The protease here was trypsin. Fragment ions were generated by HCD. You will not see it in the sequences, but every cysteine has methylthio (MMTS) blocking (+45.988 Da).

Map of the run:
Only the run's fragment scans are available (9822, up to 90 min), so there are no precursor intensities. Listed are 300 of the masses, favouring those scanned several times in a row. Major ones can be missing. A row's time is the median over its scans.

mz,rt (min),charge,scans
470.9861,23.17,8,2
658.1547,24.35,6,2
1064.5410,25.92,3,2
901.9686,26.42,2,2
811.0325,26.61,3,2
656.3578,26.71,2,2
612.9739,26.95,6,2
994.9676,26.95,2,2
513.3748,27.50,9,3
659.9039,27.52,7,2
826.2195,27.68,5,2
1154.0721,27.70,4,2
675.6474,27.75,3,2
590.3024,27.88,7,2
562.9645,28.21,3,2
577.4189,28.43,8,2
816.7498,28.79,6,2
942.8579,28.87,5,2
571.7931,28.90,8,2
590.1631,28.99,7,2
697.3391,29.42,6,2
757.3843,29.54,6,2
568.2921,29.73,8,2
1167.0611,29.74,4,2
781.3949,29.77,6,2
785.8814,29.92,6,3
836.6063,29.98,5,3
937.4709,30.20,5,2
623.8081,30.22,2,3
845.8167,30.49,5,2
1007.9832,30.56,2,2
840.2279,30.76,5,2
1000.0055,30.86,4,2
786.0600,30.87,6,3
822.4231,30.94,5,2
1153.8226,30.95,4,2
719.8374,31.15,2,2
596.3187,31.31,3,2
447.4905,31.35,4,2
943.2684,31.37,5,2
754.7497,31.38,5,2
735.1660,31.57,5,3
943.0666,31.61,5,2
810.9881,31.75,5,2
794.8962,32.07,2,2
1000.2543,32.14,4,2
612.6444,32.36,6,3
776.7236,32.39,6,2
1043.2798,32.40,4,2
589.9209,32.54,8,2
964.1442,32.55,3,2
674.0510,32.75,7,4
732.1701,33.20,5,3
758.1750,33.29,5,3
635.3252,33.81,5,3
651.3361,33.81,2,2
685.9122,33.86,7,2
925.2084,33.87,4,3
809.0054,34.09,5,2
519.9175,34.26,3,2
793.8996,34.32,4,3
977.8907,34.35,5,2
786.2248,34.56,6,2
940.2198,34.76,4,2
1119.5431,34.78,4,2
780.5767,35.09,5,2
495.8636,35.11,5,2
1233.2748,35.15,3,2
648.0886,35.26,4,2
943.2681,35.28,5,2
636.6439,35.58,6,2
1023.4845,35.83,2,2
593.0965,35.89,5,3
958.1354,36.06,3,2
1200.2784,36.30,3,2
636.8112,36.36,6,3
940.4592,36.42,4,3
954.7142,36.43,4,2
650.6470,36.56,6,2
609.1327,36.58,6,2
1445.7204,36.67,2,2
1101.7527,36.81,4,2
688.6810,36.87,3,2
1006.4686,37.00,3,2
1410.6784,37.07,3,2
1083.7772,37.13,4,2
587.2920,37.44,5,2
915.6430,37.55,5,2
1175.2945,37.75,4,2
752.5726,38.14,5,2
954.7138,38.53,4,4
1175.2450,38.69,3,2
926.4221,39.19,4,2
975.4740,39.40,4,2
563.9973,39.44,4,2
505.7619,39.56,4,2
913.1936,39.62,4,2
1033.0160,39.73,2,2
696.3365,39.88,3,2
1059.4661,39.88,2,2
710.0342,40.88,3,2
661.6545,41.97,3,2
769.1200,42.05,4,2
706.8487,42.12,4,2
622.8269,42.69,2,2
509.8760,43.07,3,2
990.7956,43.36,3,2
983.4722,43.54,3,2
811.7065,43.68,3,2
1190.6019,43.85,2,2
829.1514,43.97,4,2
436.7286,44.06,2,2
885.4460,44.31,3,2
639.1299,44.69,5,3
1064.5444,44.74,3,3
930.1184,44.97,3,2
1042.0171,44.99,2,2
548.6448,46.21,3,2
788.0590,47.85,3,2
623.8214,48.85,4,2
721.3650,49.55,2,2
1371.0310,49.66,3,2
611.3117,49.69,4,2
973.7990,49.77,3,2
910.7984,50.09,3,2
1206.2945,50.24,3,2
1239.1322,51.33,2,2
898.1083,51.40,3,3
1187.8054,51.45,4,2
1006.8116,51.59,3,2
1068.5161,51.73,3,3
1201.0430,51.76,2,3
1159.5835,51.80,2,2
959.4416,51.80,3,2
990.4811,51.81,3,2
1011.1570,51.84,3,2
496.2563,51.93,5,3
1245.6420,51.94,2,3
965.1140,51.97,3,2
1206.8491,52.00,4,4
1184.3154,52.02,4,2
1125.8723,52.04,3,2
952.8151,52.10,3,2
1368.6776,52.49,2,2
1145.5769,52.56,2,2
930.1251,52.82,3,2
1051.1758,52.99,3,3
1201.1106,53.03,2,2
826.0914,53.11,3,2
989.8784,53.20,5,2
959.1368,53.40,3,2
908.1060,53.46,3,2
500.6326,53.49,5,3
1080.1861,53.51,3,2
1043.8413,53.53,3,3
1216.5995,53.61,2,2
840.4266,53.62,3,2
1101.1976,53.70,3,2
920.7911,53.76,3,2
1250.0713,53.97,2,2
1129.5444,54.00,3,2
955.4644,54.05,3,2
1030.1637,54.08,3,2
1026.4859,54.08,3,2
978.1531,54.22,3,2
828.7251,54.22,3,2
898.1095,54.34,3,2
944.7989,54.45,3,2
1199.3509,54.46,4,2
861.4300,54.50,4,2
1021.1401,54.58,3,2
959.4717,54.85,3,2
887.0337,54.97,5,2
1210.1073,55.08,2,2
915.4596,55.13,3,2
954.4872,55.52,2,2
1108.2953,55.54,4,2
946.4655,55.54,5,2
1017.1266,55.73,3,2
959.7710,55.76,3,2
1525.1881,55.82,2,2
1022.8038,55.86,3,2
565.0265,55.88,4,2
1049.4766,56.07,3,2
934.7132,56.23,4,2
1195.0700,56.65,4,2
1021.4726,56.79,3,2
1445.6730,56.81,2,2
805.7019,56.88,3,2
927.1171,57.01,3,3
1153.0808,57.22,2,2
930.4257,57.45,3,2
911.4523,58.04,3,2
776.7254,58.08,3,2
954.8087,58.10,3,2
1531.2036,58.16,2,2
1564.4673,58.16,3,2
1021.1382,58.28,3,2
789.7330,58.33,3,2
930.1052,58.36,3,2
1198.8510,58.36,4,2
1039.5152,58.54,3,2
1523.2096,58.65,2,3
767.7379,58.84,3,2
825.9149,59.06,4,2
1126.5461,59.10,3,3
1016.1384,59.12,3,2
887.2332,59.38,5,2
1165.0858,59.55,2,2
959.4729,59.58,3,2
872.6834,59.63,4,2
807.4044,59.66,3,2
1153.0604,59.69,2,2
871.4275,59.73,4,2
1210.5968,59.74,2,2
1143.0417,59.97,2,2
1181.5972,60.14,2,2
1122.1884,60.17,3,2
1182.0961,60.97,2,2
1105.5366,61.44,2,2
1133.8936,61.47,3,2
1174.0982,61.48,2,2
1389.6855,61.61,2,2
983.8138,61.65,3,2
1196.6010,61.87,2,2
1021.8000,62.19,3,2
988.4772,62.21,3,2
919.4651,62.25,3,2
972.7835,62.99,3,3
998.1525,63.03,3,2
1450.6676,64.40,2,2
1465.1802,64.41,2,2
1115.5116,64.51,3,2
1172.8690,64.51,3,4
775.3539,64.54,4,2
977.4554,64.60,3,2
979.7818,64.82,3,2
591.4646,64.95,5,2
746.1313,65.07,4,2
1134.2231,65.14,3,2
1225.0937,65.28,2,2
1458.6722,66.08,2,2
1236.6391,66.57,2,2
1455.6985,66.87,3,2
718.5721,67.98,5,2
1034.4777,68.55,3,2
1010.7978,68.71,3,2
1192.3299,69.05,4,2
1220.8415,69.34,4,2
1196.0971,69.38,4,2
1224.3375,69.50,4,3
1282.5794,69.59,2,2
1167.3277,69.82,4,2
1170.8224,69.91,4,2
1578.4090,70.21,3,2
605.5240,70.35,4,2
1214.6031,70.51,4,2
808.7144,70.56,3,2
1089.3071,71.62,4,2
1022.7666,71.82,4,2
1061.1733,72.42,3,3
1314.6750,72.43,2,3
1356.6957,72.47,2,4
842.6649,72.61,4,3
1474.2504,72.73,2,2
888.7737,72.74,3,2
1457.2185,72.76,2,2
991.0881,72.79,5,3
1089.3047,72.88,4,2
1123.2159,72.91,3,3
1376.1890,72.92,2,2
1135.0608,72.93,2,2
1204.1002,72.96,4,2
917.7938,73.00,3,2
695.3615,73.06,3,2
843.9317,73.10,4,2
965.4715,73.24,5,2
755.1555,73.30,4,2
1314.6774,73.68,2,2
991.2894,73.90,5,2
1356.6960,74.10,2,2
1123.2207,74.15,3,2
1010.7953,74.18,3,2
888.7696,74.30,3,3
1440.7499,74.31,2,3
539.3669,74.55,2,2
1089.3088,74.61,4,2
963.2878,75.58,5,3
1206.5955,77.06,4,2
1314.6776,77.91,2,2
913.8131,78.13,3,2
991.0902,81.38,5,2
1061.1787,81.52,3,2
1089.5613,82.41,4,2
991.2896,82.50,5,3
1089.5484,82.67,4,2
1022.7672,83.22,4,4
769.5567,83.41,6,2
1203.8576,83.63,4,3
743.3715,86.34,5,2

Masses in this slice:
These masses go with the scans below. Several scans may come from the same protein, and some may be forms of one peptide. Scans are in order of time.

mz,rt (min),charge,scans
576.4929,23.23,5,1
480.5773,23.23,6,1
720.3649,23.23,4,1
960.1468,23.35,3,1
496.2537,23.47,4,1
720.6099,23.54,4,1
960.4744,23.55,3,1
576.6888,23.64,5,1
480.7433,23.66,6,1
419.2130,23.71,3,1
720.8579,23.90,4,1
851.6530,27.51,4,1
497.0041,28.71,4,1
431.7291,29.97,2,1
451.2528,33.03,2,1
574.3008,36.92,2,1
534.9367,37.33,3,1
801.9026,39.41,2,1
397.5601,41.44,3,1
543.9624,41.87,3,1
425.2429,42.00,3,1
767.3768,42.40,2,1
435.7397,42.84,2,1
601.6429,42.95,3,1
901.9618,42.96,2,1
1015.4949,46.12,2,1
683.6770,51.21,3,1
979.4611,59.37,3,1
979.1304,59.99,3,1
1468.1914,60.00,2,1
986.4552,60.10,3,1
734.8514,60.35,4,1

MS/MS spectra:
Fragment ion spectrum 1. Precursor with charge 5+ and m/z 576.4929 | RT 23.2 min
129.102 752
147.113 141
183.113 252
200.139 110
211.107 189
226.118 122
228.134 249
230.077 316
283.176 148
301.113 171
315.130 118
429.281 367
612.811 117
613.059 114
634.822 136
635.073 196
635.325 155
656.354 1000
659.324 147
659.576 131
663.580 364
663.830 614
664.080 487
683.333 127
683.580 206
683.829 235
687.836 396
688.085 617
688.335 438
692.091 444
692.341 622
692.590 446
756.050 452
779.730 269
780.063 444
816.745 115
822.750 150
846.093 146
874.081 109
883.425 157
Peptide: no reliable match

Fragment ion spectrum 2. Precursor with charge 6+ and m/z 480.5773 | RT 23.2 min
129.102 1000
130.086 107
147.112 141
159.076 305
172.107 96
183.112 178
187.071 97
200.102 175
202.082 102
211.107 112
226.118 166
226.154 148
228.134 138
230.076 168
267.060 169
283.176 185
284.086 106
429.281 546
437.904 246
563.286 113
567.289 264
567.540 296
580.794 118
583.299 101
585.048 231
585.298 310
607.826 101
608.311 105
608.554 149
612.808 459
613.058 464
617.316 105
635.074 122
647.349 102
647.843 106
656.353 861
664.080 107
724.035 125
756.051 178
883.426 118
Peptide: KLNDAQAPKEEDNNKPGKEDNNKPGK, 55%; else other, 45%
Fragment matches: 147.112 y1+, 429.281 y4+, 656.353 y12++, 437.904 y12+++, 612.808 b11++, 129.102 y1-H2O+, 130.086 y1-NH3+, 283.176 y3-H2O+, 883.426 y8-H2O+, 583.299 y11-H2O++, 647.349 y12-H2O++, 647.843 y12-NH3++

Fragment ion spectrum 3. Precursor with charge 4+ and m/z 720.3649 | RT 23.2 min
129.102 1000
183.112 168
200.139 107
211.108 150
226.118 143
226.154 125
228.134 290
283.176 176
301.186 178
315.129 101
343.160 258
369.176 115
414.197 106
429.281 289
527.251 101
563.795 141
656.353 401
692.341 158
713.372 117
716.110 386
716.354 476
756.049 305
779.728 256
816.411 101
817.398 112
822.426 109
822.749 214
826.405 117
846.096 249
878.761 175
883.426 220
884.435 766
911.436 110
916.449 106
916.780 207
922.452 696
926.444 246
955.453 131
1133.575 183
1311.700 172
Peptide: not identified

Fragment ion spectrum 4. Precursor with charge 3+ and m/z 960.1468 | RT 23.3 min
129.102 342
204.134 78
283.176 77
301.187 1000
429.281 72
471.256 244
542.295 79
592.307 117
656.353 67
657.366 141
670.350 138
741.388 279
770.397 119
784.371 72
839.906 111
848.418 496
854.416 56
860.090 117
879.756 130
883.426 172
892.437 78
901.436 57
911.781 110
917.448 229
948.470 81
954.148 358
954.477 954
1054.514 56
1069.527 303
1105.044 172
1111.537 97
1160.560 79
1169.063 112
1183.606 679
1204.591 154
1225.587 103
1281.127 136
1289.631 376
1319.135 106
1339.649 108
Peptide: KLNDAQAPKEEDNNKPGKEDNNKPGK, 99%
Fragment matches: 204.134 y2+, 301.187 y3+, 429.281 y4+, 657.366 y6+, 901.436 y8+, 1183.606 y11+, 592.307 y11++, 656.353 y12++, 770.397 y14++, 892.437 y16++, 1069.527 y19++, 1105.044 y20++, 1169.063 y21++, 1204.591 y22++, 1319.135 y24++, 879.756 y24+++, 917.448 y25+++, 471.256 b4+, 542.295 b5+, 670.350 b6+, 741.388 b7+, 1339.649 b12+, 784.371 b14++, 848.418 b15++, 1111.537 b20++, 1225.587 b22++, 1289.631 b23++, 129.102 y1-H2O+, 283.176 y3-H2O+, 883.426 y8-H2O+, 1160.560 y21-NH3++, 839.906 b15-NH3++, 954.148 parent-H2O+++, 954.477 parent-NH3+++

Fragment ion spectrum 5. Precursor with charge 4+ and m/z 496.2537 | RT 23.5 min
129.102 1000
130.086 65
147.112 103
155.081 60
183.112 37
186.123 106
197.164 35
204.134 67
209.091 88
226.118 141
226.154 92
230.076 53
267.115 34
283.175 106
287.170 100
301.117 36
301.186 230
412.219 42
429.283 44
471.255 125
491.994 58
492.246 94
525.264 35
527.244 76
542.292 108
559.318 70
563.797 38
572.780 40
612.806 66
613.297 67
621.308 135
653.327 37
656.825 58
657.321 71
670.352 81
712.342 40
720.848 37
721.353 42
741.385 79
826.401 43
Peptide: KLNDAQAPKDEDNNKPGK, 99%
Fragment matches: 147.112 y1+, 204.134 y2+, 301.186 y3+, 429.283 y4+, 572.780 y10++, 621.308 y11++, 656.825 y12++, 720.848 y13++, 471.255 b4+, 542.292 b5+, 670.352 b6+, 741.385 b7+, 129.102 y1-H2O+, 130.086 y1-NH3+, 186.123 y2-H2O+, 283.175 y3-H2O+, 712.342 y13-NH3++, 525.264 b5-NH3+, 653.327 b6-NH3+, 491.994 parent-NH3++++, 412.219 internal-APKD, 492.246 parent-NH3++++ isotope, 657.321 y12++ isotope, 721.353 y13++ isotope

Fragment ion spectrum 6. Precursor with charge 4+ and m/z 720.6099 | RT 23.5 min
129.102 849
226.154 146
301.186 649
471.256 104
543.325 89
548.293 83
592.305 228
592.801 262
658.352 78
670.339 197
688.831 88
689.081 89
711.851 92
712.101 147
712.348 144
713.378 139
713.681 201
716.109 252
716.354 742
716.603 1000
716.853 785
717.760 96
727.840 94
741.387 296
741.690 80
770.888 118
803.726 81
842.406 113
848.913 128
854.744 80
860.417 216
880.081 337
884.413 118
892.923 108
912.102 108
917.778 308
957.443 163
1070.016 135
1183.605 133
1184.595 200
Relative to scan 4, the neutral mass is about 0.99 Da heavier. The peaks in common include scan 4's b4+, b7+, y3+, y11+ and y11++. Moved by the same mass, divided by the ion's charge: scan 4's b15++ to 848.913, y14++ to 770.888, y16++ to 892.923, y19++ to 1070.016, y24+++ to 880.081.
Peptide: KLNDAQAPKEEDN(deam)NKPGKEDNNKPGK, 60%; else KLNDAQAPKEEDNNKPGKEDN(deam)NKPGK, 30%
Fragment matches (best match): 301.186 y3+, 543.325 y5+, 1183.605 y11+, 592.305 y11++, 713.378 y13++, 770.888 y14++, 892.923 y16++, 957.443 y17++, 1070.016 y19++, 713.681 y19+++, 803.726 y22+++, 880.081 y24+++, 917.778 y25+++, 471.256 b4+, 741.387 b7+, 548.293 b10++, 727.840 b13++, 848.913 b15++, 741.690 b20+++, 860.417 b23+++, 129.102 y1-H2O+, 884.413 y8-NH3+, 716.109 parent-H2O++++, 716.354 parent-NH3++++, 226.154 internal-PK, 716.603 parent-NH3++++ isotope, 716.853 parent-NH3++++ 2nd isotope

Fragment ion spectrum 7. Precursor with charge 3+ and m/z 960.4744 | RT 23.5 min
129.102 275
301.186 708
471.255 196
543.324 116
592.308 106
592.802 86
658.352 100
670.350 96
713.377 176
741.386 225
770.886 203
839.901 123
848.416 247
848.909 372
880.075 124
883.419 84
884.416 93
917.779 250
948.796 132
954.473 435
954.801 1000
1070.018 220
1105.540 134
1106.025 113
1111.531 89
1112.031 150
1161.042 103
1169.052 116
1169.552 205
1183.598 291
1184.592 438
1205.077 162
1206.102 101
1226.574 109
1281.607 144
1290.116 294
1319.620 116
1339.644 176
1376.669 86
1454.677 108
Against scan 4, the neutral mass is about 0.98 Da heavier. The peaks in common include scan 4's b4+, b6+, b7+, b12+, b15++, b20++ and y3+. Shifted by that mass, divided by the ion's charge: that scan's b23++ to 1290.116, y6+ to 658.352, y11+ to 1184.592, y11++ to 592.802, y14++ to 770.886.
Peptide: KLNDAQAPKEEDNNKPGKEDN(deam)NKPGK, 80%; else KLNDAQAPKEEDN(deam)NKPGKEDNNKPGK, 10%
Fragment matches (best match): 301.186 y3+, 543.324 y5+, 658.352 y6+, 1184.592 y11+, 592.802 y11++, 770.886 y14++, 1070.018 y19++, 1105.540 y20++, 1169.552 y21++, 1205.077 y22++, 1319.620 y24++, 880.075 y24+++, 917.779 y25+++, 471.255 b4+, 670.350 b6+, 741.386 b7+, 1339.644 b12+, 848.416 b15++, 1111.531 b20++, 1169.052 b21++, 1290.116 b23++, 129.102 y1-H2O+, 884.416 y8-H2O+, 1161.042 y21-NH3++, 839.901 b15-NH3++, 1281.607 b23-NH3++, 954.473 parent-H2O+++, 954.801 parent-NH3+++, 1112.031 b20++ isotope

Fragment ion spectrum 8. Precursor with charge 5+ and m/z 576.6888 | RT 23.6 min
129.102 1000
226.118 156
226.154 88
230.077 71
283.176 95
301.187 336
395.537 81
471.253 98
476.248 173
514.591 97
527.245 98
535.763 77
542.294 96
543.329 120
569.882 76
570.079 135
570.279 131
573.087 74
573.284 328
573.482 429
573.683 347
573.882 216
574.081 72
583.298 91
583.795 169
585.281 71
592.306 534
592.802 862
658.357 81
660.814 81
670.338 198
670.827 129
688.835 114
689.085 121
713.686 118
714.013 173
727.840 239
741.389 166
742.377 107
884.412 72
Relative to scan 4, this peptide measures about 0.99 Da heavier. The peaks in common include that scan's b4+, b5+, b7+ and y3+. Moved by the same mass, divided by the ion's charge: that scan's y6+ to 658.357, y11++ to 592.802.
Peptide: KLNDAQAPKEEDNNKPGKEDN(deam)NKPGK, 80%; else KLNDAQAPKEEDNNKPGKEDNN(deam)KPGK, 5%; else other, 15%
Fragment matches (best match): 301.187 y3+, 543.329 y5+, 658.357 y6+, 592.802 y11++, 395.537 y11+++, 476.248 y13+++, 713.686 y19+++, 471.253 b4+, 542.294 b5+, 741.389 b7+, 670.338 b12++, 129.102 y1-H2O+, 283.176 y3-H2O+, 884.412 y8-H2O+, 535.763 y10-NH3++, 583.795 y11-H2O++, 573.087 parent-H2O^5, 573.284 parent-NH3^5, 527.245 internal-PGKED, 573.482 parent-NH3^5 isotope, 573.683 parent-NH3^5 2nd isotope, 573.882 parent-NH3^5 3rd isotope

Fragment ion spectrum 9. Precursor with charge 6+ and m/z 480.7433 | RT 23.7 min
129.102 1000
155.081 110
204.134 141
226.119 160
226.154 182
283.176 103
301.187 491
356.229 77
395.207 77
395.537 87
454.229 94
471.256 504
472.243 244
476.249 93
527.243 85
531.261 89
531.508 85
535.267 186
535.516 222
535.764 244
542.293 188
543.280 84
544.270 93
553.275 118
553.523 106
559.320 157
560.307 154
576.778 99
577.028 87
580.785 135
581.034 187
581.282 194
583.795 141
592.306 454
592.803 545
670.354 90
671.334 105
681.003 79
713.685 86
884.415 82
Peptide: KLNDAQAPKEEDNNKPGKEDNNKPGK with an M+1 precursor, 30%; else KLNDAQAPKEEDNNKPGKEDNN(deam)KPGK, 20%; else KLNDAQAPKEEDNNKPGKEDN(deam)NKPGK, 15%; else KLNDAQAPKEEDNN(deam)KPGKEDNNKPGK, 10%; else other, 25%
Fragment matches (best match): 204.134 y2+, 301.187 y3+, 592.306 y11++, 395.207 y11+++, 681.003 y18+++, 356.229 b3+, 471.256 b4+, 542.293 b5+, 670.354 b6+, 129.102 y1-H2O+, 283.176 y3-H2O+, 884.415 y8-NH3+, 535.267 y10-NH3++, 583.795 y11-NH3++, 454.229 b4-NH3+, 527.243 internal-PGKED, 395.537 y11+++ isotope, 592.803 y11++ isotope

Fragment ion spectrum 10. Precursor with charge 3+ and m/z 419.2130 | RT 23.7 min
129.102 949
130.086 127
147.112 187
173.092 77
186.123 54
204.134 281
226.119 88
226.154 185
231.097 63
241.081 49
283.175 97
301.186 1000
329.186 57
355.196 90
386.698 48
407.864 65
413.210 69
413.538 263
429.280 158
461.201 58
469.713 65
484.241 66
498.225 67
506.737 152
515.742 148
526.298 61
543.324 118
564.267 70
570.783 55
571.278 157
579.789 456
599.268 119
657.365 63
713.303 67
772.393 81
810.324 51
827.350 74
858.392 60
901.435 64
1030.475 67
Compared with scan 4, this peptide measures about 1622.80 Da lighter. The peaks in common include scan 4's y2+, y3+, y4+, y6+ and y8+.
Peptide: PKEEDNNKPGK, 99%
Fragment matches: 147.112 y1+, 204.134 y2+, 301.186 y3+, 429.280 y4+, 543.324 y5+, 657.365 y6+, 329.186 y6++, 772.393 y7+, 386.698 y7++, 901.435 y8+, 1030.475 y9+, 515.742 y9++, 579.789 y10++, 226.154 b2+, 355.196 b3+, 484.241 b4+, 599.268 b5+, 713.303 b6+, 827.350 b7+, 129.102 y1-H2O+, 130.086 y1-NH3+, 186.123 y2-H2O+, 283.175 y3-H2O+, 526.298 y5-NH3+, 506.737 y9-H2O++, 570.783 y10-H2O++, 571.278 y10-NH3++, 810.324 b7-NH3+, 469.713 b8-NH3++, 413.210 parent-H2O+++, 413.538 parent-NH3+++

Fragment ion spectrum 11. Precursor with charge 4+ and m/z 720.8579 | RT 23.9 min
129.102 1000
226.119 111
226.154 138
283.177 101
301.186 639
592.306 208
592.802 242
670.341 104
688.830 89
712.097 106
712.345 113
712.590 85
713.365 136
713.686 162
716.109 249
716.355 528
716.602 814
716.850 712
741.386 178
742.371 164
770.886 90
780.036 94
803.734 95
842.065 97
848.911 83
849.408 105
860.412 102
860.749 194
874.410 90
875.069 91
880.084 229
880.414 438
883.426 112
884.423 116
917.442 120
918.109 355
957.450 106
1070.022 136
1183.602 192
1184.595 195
Peptide: KLNDAQAPKEEDNNKPGKEDN(deam)NKPGK with an M+1 precursor, 45%; else KLN(deam)DAQAPKEEDNNKPGKEDNN(deam)KPGK, 10%; else KLN(deam)DAQAPKEEDNNKPGKEDN(deam)NKPGK, 10%; else KLNDAQ(deam)APKEEDNNKPGKEDNN(deam)KPGK, 5%; else other, 30%
Fragment matches (best match): 301.186 y3+, 1184.595 y11+, 592.802 y11++, 770.886 y14++, 957.450 y17++, 1070.022 y19++, 713.686 y19+++, 780.036 y21+++, 803.734 y22+++, 842.065 y23+++, 880.084 y24+++, 670.341 b6+, 741.386 b7+, 860.412 b23+++, 129.102 y1-H2O+, 283.177 y3-H2O+, 884.423 y8-H2O+, 716.109 parent-H2O++++, 716.355 parent-NH3++++, 716.602 parent-NH3++++ isotope, 716.850 parent-NH3++++ 2nd isotope, 860.749 b23+++ isotope, 880.414 y24+++ isotope

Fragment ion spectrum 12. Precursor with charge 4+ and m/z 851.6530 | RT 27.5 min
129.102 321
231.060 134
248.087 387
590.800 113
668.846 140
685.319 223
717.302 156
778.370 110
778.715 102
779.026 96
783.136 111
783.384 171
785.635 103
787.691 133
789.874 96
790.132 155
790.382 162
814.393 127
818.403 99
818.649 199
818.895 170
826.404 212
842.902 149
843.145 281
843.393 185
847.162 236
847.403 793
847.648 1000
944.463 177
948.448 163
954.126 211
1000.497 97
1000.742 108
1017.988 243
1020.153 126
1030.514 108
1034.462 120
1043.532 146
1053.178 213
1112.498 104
Peptide: EDGNKPGKEDGNKPGKEDGN(deam)GVHVVKPGDTVND, 85%; else other, 15%
Fragment matches: 248.087 y2+, 717.302 y7+, 944.463 y9+, 1043.532 y10+, 590.800 y11++, 668.846 y13++, 1017.988 y20++, 778.715 y23+++, 954.126 y28+++, 826.404 b8+, 685.319 b13++, 1034.462 b20++, 1112.498 b22++, 787.691 b23+++, 231.060 y2-NH3+, 847.403 parent-NH3++++, 847.648 parent-NH3++++ isotope

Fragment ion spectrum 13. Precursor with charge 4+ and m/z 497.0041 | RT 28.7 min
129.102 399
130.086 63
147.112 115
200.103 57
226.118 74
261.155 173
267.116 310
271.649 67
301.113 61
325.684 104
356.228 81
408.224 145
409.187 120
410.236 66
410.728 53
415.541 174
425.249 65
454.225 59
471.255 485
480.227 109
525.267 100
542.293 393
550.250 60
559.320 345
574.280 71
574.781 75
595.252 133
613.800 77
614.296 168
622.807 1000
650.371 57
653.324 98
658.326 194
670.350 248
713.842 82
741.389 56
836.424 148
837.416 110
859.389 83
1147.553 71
Peptide: KLNDAQAPKDEDNNKPGK with an M+3 precursor, 50%; else KLNDAQAPKDEDNN(deam)KPGK with an M+2 precursor, 20%; else KLNDAQAPKDEDN(deam)NKPGK with an M+2 precursor, 15%
Fragment matches (best match): 147.112 y1+, 356.228 b3+, 471.255 b4+, 542.293 b5+, 271.649 b5++, 670.350 b6+, 741.389 b7+, 129.102 y1-H2O+, 130.086 y1-NH3+, 454.225 b4-NH3+, 525.267 b5-NH3+, 653.324 b6-NH3+, 301.113 internal-NDA, 425.249 internal-QAPK

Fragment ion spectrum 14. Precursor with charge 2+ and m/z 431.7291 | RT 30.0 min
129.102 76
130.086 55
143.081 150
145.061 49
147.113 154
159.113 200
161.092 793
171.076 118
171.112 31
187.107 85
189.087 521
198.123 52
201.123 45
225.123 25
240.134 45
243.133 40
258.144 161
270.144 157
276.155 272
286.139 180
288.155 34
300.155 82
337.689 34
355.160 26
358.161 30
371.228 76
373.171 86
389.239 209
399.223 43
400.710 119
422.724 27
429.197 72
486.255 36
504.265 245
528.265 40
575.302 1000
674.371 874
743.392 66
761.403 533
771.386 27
Peptide: TSVADIEK, 99%
Fragment matches: 147.113 y1+, 276.155 y2+, 389.239 y3+, 504.265 y4+, 575.302 y5+, 674.371 y6+, 337.689 y6++, 761.403 y7+, 189.087 b2+, 288.155 b3+, 129.102 y1-H2O+, 130.086 y1-NH3+, 258.144 y2-H2O+, 371.228 y3-H2O+, 486.255 y4-H2O+, 743.392 y7-H2O+, 171.076 b2-H2O+, 270.144 b3-H2O+, 161.092 a2+, 422.724 parent-H2O++, 159.113 internal-SV-CO, 171.112 internal-VA, 187.107 internal-SV, 225.123 internal-IE-H2O, 243.133 internal-IE, 286.139 internal-VAD, 300.155 internal-ADI, 358.161 internal-DIE, 373.171 internal-SVAD, 399.223 internal-VADI, 429.197 internal-ADIE

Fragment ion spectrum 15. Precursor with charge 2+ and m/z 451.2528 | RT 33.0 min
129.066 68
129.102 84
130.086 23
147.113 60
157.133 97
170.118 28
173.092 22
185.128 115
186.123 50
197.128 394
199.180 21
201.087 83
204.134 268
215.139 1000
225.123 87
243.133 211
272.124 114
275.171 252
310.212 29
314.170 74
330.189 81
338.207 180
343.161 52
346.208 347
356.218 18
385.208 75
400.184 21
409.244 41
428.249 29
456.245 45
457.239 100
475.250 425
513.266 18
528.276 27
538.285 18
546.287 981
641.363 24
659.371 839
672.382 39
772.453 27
Peptide: EIIGDIGGK, 99%
Fragment matches: 147.113 y1+, 204.134 y2+, 546.287 y6+, 659.371 y7+, 330.189 y7++, 772.453 y8+, 243.133 b2+, 356.218 b3+, 129.102 y1-H2O+, 130.086 y1-NH3+, 186.123 y2-H2O+, 225.123 b2-H2O+, 338.207 b3-H2O+, 215.139 a2+, 343.161 internal-GDIG

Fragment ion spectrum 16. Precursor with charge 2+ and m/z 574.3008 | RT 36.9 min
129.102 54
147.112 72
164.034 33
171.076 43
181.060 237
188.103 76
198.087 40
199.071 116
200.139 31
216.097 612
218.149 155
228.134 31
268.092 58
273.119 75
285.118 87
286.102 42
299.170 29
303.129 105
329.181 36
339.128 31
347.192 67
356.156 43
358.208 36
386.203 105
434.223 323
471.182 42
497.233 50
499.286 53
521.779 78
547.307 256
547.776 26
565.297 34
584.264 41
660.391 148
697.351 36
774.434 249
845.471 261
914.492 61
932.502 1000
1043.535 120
Peptide: SQSANLLSEAK, 99%
Fragment matches: 147.112 y1+, 218.149 y2+, 347.192 y3+, 434.223 y4+, 547.307 y5+, 660.391 y6+, 774.434 y7+, 845.471 y8+, 932.502 y9+, 216.097 b2+, 303.129 b3+, 129.102 y1-H2O+, 200.139 y2-H2O+, 329.181 y3-H2O+, 914.492 y9-H2O+, 1043.535 y10-NH3+, 521.779 y10-H2O++, 198.087 b2-H2O+, 199.071 b2-NH3+, 285.118 b3-H2O+, 286.102 b3-NH3+, 356.156 b4-H2O+, 471.182 b5-NH3+, 584.264 b6-NH3+, 697.351 b7-NH3+, 188.103 a2+, 565.297 parent-H2O++, 228.134 internal-NL, 273.119 internal-SAN, 299.170 internal-ANL, 386.203 internal-SANL

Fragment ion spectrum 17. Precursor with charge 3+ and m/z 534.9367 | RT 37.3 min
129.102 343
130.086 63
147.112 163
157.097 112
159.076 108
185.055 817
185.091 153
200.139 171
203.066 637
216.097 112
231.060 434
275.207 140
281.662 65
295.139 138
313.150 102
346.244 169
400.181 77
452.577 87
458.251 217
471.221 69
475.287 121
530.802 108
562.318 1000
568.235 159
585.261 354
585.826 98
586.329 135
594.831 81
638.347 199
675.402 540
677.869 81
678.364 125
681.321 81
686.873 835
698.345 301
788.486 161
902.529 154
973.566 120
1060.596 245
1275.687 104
Peptide: DDPSQSANLLSEAKK, 99%
Fragment matches: 147.112 y1+, 275.207 y2+, 346.244 y3+, 475.287 y4+, 562.318 y5+, 281.662 y5++, 675.402 y6+, 788.486 y7+, 902.529 y8+, 973.566 y9+, 1060.596 y10+, 530.802 y10++, 594.831 y11++, 1275.687 y12+, 638.347 y12++, 686.873 y13++, 458.251 y13+++, 231.060 b2+, 129.102 y1-H2O+, 130.086 y1-NH3+, 585.826 y11-H2O++, 677.869 y13-H2O++, 678.364 y13-NH3++, 203.066 a2+, 157.097 internal-PS-CO, 159.076 internal-SA, 185.091 internal-PS, 200.139 internal-AK, 216.097 internal-SQ, 295.139 internal-PSQ-H2O, 313.150 internal-PSQ, 400.181 internal-PSQS, 471.221 internal-PSQSA, 585.261 internal-PSQSAN, 586.329 y11-H2O++ isotope

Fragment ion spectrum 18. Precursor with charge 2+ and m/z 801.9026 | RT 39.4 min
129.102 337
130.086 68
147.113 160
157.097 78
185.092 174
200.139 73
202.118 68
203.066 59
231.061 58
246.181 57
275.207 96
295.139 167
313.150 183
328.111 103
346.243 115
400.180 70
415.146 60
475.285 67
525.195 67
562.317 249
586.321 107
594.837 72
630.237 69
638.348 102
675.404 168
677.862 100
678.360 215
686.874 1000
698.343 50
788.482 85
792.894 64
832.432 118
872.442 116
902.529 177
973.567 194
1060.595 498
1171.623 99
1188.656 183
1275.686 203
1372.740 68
The same neutral mass as scan 17, in a different charge state, but 2 min later. The peaks in common include that scan's y7+, y8+, y9+, y10+, y11++, y12+, y12++ and y13++.
Peptide: DDPSQSANLLSEAKK, 99%
Fragment matches: 147.113 y1+, 275.207 y2+, 346.243 y3+, 475.285 y4+, 562.317 y5+, 675.404 y6+, 788.482 y7+, 902.529 y8+, 973.567 y9+, 1060.595 y10+, 1188.656 y11+, 594.837 y11++, 1275.686 y12+, 638.348 y12++, 1372.740 y13+, 686.874 y13++, 231.061 b2+, 328.111 b3+, 415.146 b4+, 630.237 b6+, 129.102 y1-H2O+, 130.086 y1-NH3+, 1171.623 y11-NH3+, 586.321 y11-NH3++, 677.862 y13-H2O++, 678.360 y13-NH3++, 525.195 b5-H2O+, 203.066 a2+, 792.894 parent-H2O++, 157.097 internal-PS-CO, 185.092 internal-PS, 200.139 internal-AK, 295.139 internal-PSQ-H2O, 313.150 internal-PSQ, 400.180 internal-PSQS

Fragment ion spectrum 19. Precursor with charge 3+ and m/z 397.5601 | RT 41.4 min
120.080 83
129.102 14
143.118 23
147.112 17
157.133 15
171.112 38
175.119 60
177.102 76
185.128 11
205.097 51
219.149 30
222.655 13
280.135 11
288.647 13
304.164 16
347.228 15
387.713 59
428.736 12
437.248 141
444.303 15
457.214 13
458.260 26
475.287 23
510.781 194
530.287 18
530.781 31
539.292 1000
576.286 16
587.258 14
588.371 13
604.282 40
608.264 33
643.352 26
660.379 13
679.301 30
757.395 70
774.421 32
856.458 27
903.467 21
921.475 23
Peptide: IGFVNSELRR, 99%
Fragment matches: 175.119 y1+, 444.303 y3+, 222.655 y3++, 660.379 y5+, 774.421 y6+, 387.713 y6++, 437.248 y7++, 510.781 y8++, 539.292 y9++, 171.112 b2+, 643.352 y5-NH3+, 757.395 y6-NH3+, 856.458 y7-NH3+, 428.736 y7-NH3++, 530.287 y9-H2O++, 530.781 y9-NH3++, 143.118 a2+, 177.102 internal-GF-CO, 205.097 internal-GF, 304.164 internal-GFV, 120.080 immonium F

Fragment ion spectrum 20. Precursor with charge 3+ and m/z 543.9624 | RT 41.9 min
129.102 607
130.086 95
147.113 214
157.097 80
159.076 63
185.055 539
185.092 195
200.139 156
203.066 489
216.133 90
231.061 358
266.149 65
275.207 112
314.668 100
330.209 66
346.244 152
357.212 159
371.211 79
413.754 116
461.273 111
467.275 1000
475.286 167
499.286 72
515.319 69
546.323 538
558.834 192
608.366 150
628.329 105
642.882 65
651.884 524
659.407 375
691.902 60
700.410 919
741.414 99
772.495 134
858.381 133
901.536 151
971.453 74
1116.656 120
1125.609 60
Peptide: DDPSVSKEILAEAKK, 99%
Fragment matches: 147.113 y1+, 275.207 y2+, 346.244 y3+, 475.286 y4+, 546.323 y5+, 659.407 y6+, 330.209 y6++, 772.495 y7+, 901.536 y8+, 515.319 y9++, 1116.656 y10+, 558.834 y10++, 608.366 y11++, 651.884 y12++, 700.410 y13++, 467.275 y13+++, 231.061 b2+, 858.381 b8+, 129.102 y1-H2O+, 130.086 y1-NH3+, 642.882 y12-H2O++, 691.902 y13-NH3++, 203.066 a2+, 157.097 internal-PS-CO, 185.092 internal-PS, 200.139 internal-AK, 216.133 internal-SK, 499.286 internal-PSVSK, 628.329 internal-PSVSKE

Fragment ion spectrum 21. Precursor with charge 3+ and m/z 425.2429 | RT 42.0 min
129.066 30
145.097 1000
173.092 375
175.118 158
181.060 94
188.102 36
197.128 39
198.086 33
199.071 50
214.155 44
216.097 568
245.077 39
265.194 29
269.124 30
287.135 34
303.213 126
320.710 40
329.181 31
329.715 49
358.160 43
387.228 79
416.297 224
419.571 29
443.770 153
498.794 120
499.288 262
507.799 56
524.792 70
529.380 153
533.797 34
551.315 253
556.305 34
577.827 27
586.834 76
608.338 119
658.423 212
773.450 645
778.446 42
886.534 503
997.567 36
Peptide: TASQIDEIIKR, 99%
Fragment matches: 175.118 y1+, 303.213 y2+, 416.297 y3+, 529.380 y4+, 265.194 y4++, 658.423 y5+, 329.715 y5++, 773.450 y6+, 387.228 y6++, 886.534 y7+, 443.770 y7++, 507.799 y8++, 551.315 y9++, 586.834 y10++, 173.092 b2+, 320.710 y5-H2O++, 997.567 y8-NH3+, 498.794 y8-H2O++, 499.288 y8-NH3++, 577.827 y10-H2O++, 145.097 a2+, 188.102 internal-SQ-CO, 198.086 internal-SQ-H2O, 216.097 internal-SQ, 245.077 internal-DE, 269.124 internal-ASQ-H2O, 287.135 internal-ASQ, 329.181 internal-SQI, 358.160 internal-IDE

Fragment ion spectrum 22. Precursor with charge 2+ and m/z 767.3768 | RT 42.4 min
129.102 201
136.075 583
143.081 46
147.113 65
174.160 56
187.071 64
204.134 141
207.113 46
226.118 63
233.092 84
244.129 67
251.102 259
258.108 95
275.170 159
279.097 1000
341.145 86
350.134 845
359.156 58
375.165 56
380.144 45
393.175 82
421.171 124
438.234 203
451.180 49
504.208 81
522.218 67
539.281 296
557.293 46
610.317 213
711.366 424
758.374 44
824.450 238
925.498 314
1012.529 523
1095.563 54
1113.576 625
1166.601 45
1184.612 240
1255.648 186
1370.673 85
Peptide: YDAATSTITATYAGK, 99%
Fragment matches: 147.113 y1+, 204.134 y2+, 275.170 y3+, 438.234 y4+, 539.281 y5+, 610.317 y6+, 711.366 y7+, 824.450 y8+, 925.498 y9+, 1012.529 y10+, 1113.576 y11+, 557.293 y11++, 1184.612 y12+, 1255.648 y13+, 1370.673 y14+, 279.097 b2+, 350.134 b3+, 421.171 b4+, 522.218 b5+, 129.102 y1-H2O+, 1095.563 y11-H2O+, 1166.601 y12-H2O+, 504.208 b5-H2O+, 251.102 a2+, 393.175 a4+, 758.374 parent-H2O++, 143.081 internal-AA, 187.071 internal-DA, 226.118 internal-AAT-H2O, 244.129 internal-AAT, 258.108 internal-DAA, 359.156 internal-DAAT, 136.075 immonium Y

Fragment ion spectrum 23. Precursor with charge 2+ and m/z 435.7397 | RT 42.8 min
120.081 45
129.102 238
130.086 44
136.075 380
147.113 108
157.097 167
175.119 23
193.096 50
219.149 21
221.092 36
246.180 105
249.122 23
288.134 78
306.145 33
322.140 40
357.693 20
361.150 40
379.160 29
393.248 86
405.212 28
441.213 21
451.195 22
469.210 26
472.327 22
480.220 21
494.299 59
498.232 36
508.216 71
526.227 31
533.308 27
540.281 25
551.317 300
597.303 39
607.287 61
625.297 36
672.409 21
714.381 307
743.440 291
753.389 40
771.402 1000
Peptide: VGYGTFVK, 99%
Fragment matches: 147.113 y1+, 246.180 y2+, 393.248 y3+, 494.299 y4+, 551.317 y5+, 714.381 y6+, 357.693 y6++, 771.402 y7+, 157.097 b2+, 625.297 b6+, 130.086 y1-NH3+, 533.308 y5-H2O+, 753.389 y7-H2O+, 607.287 b6-H2O+, 129.102 a2+, 597.303 a6+, 193.096 internal-GY-CO, 221.092 internal-GY, 249.122 internal-TF, 288.134 internal-GTF-H2O, 306.145 internal-GTF, 322.140 internal-YGT, 379.160 internal-GYGT, 405.212 internal-GTFV, 469.210 internal-YGTF, 120.081 immonium F, 136.075 immonium Y

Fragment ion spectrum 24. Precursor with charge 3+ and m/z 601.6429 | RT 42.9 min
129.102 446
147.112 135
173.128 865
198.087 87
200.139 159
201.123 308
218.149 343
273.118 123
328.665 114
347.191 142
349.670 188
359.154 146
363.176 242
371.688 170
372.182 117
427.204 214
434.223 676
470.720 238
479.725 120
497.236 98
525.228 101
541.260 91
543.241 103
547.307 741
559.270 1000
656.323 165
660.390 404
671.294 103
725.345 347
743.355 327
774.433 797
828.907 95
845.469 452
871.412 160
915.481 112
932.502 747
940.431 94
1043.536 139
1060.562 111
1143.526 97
Compared with scan 16, this peptide measures about 655.32 Da heavier. Shared peaks include that scan's y2+, y3+, y4+, y5+, y6+, y7+, y8+ and y9+. Shifted by that mass: that scan's b2+ to 871.412 (b8+ here).
Peptide: SLKDDPSQSANLLSEAK, 99%
Fragment matches: 147.112 y1+, 218.149 y2+, 347.191 y3+, 434.223 y4+, 547.307 y5+, 660.390 y6+, 774.433 y7+, 845.469 y8+, 932.502 y9+, 1060.562 y10+, 201.123 b2+, 559.270 b5+, 656.323 b6+, 328.665 b6++, 743.355 b7+, 372.182 b7++, 871.412 b8+, 479.725 b9++, 1143.526 b11+, 828.907 b16++, 129.102 y1-H2O+, 200.139 y2-H2O+, 915.481 y9-NH3+, 1043.536 y10-NH3+, 541.260 b5-H2O+, 725.345 b7-H2O+, 363.176 b7-H2O++, 427.204 b8-H2O++, 940.431 b9-H2O+, 470.720 b9-H2O++, 173.128 a2+, 273.118 internal-SAN, 359.154 internal-KDD

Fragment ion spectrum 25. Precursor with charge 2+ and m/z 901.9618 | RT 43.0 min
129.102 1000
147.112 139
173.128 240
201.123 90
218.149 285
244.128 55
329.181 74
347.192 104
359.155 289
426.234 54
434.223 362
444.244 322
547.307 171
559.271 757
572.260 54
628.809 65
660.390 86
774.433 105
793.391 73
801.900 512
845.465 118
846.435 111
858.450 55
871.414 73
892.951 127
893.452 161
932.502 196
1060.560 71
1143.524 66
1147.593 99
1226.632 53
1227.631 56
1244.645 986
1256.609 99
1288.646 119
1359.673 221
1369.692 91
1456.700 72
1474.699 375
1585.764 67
The same neutral mass as scan 24, in a different charge state and at about the same time. Shared peaks include that scan's y3+, y4+, y5+, y6+, y7+, y8+, y9+ and y10+.
Peptide: SLKDDPSQSANLLSEAK, 99%
Fragment matches: 147.112 y1+, 218.149 y2+, 347.192 y3+, 434.223 y4+, 547.307 y5+, 660.390 y6+, 774.433 y7+, 845.465 y8+, 932.502 y9+, 1060.560 y10+, 1147.593 y11+, 1244.645 y12+, 1359.673 y13+, 1474.699 y14+, 801.900 y15++, 858.450 y16++, 201.123 b2+, 444.244 b4+, 559.271 b5+, 871.414 b8+, 1143.524 b11+, 572.260 b11++, 1256.609 b12+, 628.809 b12++, 1369.692 b13+, 1585.764 b15+, 793.391 b15++, 129.102 y1-H2O+, 329.181 y3-H2O+, 1226.632 y12-H2O+, 426.234 b4-H2O+, 173.128 a2+, 892.951 parent-H2O++, 893.452 parent-NH3++, 244.128 internal-KD, 359.155 internal-KDD, 1227.631 y12-H2O+ isotope

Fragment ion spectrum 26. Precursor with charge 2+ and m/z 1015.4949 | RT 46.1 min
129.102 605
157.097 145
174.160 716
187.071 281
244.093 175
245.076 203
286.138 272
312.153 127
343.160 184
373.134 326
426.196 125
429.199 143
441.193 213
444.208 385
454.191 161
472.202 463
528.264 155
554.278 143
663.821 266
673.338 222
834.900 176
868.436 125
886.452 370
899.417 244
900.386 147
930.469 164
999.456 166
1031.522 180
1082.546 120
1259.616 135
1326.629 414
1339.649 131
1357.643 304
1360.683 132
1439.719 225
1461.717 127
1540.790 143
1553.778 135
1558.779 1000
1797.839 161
Peptide: VGEGEPTTEVTKEPVDEIT, 99%
Fragment matches: 673.338 y6+, 930.469 y8+, 1031.522 y9+, 1259.616 y11+, 1360.683 y12+, 1461.717 y13+, 1558.779 y14+, 157.097 b2+, 286.138 b3+, 343.160 b4+, 472.202 b5+, 900.386 b9+, 999.456 b10+, 1357.643 b13+, 1553.778 b15+, 834.900 b16++, 1797.839 b17+, 899.417 b17++, 1540.790 y14-H2O+, 454.191 b5-H2O+, 1339.649 b13-H2O+, 129.102 a2+, 444.208 a5+, 187.071 internal-GE, 244.093 internal-GEG, 245.076 internal-DE, 312.153 internal-PVD, 373.134 internal-GEGE, 429.199 internal-EPTT, 441.193 internal-EPVD, 528.264 internal-PTTEV, 554.278 internal-PVDEI

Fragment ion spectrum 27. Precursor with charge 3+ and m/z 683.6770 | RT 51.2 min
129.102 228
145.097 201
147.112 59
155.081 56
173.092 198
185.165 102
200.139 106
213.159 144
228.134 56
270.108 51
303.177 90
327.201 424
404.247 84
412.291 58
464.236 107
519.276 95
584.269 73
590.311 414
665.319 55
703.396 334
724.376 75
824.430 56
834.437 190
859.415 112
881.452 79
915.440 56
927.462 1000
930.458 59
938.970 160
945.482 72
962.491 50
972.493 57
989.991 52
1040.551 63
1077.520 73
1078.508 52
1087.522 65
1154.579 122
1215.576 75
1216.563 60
Peptide: ATDNSIKEIDQMIADKEK, 99%
Fragment matches: 147.112 y1+, 404.247 y3+, 519.276 y4+, 590.311 y5+, 703.396 y6+, 834.437 y7+, 962.491 y8+, 1077.520 y9+, 724.376 y12++, 824.430 y14++, 881.452 y15++, 938.970 y16++, 173.092 b2+, 859.415 b8+, 972.493 b9+, 1087.522 b10+, 1215.576 b11+, 129.102 y1-H2O+, 930.458 y16-NH3++, 155.081 b2-H2O+, 270.108 b3-H2O+, 584.269 b6-H2O+, 145.097 a2+

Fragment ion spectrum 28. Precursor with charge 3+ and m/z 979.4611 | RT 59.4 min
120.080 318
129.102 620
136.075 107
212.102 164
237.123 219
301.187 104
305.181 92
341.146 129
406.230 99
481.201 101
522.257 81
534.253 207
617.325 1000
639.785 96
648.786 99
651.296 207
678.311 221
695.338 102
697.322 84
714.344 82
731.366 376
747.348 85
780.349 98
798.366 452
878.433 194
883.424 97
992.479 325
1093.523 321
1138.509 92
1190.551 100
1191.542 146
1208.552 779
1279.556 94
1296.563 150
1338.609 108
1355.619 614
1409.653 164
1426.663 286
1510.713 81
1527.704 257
Peptide: TYKEEFPNEGTLTAFN(deam)TNFNPNTGTK, 99%
Fragment matches: 305.181 y3+, 406.230 y4+, 617.325 y6+, 731.366 y7+, 878.433 y8+, 992.479 y9+, 1093.523 y10+, 1208.552 y11+, 1355.619 y12+, 678.311 y12++, 1426.663 y13+, 1527.704 y14+, 522.257 b4+, 651.296 b5+, 798.366 b6+, 1138.509 b9+, 1296.563 b11+, 648.786 b11++, 1409.653 b12+, 1510.713 b13+, 129.102 y1-H2O+, 714.344 y7-NH3+, 1190.551 y11-H2O+, 780.349 b6-H2O+, 1279.556 b11-NH3+, 639.785 b11-H2O++, 747.348 b13-NH3++, 237.123 a2+, 212.102 internal-PN, 341.146 internal-PNE, 534.253 internal-KEEF, 120.080 immonium F, 136.075 immonium Y

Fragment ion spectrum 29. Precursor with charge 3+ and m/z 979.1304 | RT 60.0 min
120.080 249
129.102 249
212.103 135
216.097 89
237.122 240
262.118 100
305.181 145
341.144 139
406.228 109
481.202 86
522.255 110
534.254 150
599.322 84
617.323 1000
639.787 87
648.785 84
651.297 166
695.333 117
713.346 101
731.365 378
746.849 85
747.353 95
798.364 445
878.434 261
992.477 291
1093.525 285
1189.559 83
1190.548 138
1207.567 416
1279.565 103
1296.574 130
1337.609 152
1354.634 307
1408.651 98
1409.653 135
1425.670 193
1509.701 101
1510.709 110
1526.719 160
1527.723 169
Against scan 28, this peptide measures about 0.99 Da lighter. Shared peaks include that scan's b13+, y3+, y4+, y6+, y7+, y8+, y9+ and y10+. Moved by the same mass: scan 28's y11+ to 1207.567, y12+ to 1354.634, y13+ to 1425.670, y14+ to 1526.719.
Peptide: TYKEEFPNEGTLTAFNTNFNPNTGTK, 99%
Fragment matches: 305.181 y3+, 406.228 y4+, 617.323 y6+, 731.365 y7+, 878.434 y8+, 992.477 y9+, 1093.525 y10+, 1207.567 y11+, 1354.634 y12+, 1425.670 y13+, 713.346 y13++, 1526.719 y14+, 522.255 b4+, 651.297 b5+, 798.364 b6+, 1296.574 b11+, 648.785 b11++, 1409.653 b12+, 1510.709 b13+, 129.102 y1-H2O+, 1189.559 y11-H2O+, 1190.548 y11-NH3+, 1337.609 y12-NH3+, 1408.651 y13-NH3+, 1509.701 y14-NH3+, 639.787 b11-H2O++, 746.849 b13-H2O++, 237.122 a2+, 212.103 internal-PN, 216.097 internal-NT, 262.118 internal-FN, 341.144 internal-PNE, 534.254 internal-KEEF, 120.080 immonium F, 747.353 b13-H2O++ isotope, 1527.723 y14+ isotope

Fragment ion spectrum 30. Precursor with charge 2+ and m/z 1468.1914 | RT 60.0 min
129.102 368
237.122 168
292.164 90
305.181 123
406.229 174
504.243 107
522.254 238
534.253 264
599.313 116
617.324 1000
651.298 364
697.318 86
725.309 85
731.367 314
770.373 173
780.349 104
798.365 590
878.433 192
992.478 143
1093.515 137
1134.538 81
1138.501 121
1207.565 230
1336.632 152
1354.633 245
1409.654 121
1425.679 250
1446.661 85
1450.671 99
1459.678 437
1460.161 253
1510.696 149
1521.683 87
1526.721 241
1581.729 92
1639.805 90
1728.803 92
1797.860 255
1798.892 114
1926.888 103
Same neutral mass as scan 29, at another charge and at about the same time. Shared peaks include that scan's y7+, y8+, y9+, y10+, y11+, y12+, y13+ and y14+.
Peptide: TYKEEFPNEGTLTAFNTNFNPNTGTK, 99%
Fragment matches: 305.181 y3+, 406.229 y4+, 617.324 y6+, 731.367 y7+, 878.433 y8+, 992.478 y9+, 1093.515 y10+, 1207.565 y11+, 1354.633 y12+, 1425.679 y13+, 1526.721 y14+, 1639.805 y15+, 1797.860 y17+, 522.254 b4+, 651.298 b5+, 798.365 b6+, 1138.501 b9+, 1409.654 b12+, 1510.696 b13+, 1581.729 b14+, 1728.803 b15+, 129.102 y1-H2O+, 599.313 y6-H2O+, 1336.632 y12-H2O+, 1134.538 y21-NH3++, 504.243 b4-H2O+, 780.349 b6-H2O+, 237.122 a2+, 770.373 a6+, 1459.678 parent-NH3++, 292.164 internal-YK, 534.253 internal-KEEF

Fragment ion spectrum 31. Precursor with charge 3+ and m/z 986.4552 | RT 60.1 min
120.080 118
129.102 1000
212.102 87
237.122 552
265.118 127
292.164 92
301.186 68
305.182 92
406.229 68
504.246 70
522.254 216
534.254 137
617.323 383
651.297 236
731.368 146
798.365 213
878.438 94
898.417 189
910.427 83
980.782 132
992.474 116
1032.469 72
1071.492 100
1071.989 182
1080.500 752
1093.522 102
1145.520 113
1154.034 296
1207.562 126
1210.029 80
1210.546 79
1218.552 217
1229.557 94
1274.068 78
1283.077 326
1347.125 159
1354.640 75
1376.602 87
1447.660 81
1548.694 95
Peptide: not identified

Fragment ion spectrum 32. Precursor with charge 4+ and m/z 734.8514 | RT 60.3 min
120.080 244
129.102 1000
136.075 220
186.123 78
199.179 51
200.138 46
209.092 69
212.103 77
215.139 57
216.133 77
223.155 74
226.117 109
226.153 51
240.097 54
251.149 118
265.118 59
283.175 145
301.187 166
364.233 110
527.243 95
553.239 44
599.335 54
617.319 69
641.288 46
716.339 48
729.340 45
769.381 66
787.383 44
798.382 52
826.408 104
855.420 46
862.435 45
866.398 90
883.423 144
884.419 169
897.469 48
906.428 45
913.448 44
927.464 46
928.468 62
Peptide: TYKEEFPNEGTLTAFNTNFNPNTGTK with an M+1 precursor, 50%; else other, 50%
Fragment matches: 617.319 y6+, 265.118 b2+, 798.382 b6+, 129.102 y1-H2O+, 862.435 y16-NH3++, 120.080 immonium F, 136.075 immonium Y

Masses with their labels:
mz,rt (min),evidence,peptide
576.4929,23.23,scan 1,unlabelled
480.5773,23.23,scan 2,KLNDAQAPKEEDNNKPGKEDNNKPGK (uncertain)
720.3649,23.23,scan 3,unlabelled
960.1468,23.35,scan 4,KLNDAQAPKEEDNNKPGKEDNNKPGK
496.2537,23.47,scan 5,KLNDAQAPKDEDNNKPGK
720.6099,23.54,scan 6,KLNDAQAPKEEDN(deam)NKPGKEDNNKPGK (site uncertain)
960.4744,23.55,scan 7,KLNDAQAPKEEDNNKPGKEDN(deam)NKPGK (site uncertain)
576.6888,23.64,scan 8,KLNDAQAPKEEDNNKPGKEDN(deam)NKPGK (site uncertain)
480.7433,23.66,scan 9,KLNDAQAPKEEDNNKPGKEDNNKPGK with an M+1 precursor (only a guess)
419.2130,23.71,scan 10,PKEEDNNKPGK
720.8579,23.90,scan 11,KLNDAQAPKEEDNNKPGKEDN(deam)NKPGK with an M+1 precursor (only a guess)
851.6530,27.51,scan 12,EDGNKPGKEDGNKPGKEDGN(deam)GVHVVKPGDTVND
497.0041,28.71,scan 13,KLNDAQAPKDEDNNKPGK with an M+3 precursor (uncertain)
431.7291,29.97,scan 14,TSVADIEK
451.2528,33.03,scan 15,EIIGDIGGK
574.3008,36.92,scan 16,SQSANLLSEAK
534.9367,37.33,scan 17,DDPSQSANLLSEAKK
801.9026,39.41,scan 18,DDPSQSANLLSEAKK
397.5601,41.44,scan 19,IGFVNSELRR
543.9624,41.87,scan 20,DDPSVSKEILAEAKK
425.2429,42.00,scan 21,TASQIDEIIKR
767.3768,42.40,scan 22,YDAATSTITATYAGK
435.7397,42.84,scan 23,VGYGTFVK
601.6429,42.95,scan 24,SLKDDPSQSANLLSEAK
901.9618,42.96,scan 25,SLKDDPSQSANLLSEAK
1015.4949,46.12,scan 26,VGEGEPTTEVTKEPVDEIT
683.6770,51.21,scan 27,ATDNSIKEIDQMIADKEK
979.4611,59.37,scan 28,TYKEEFPNEGTLTAFN(deam)TNFNPNTGTK
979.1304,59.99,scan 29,TYKEEFPNEGTLTAFNTNFNPNTGTK
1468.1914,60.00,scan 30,TYKEEFPNEGTLTAFNTNFNPNTGTK
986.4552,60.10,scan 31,unlabelled
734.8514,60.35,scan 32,TYKEEFPNEGTLTAFNTNFNPNTGTK with an M+1 precursor (uncertain)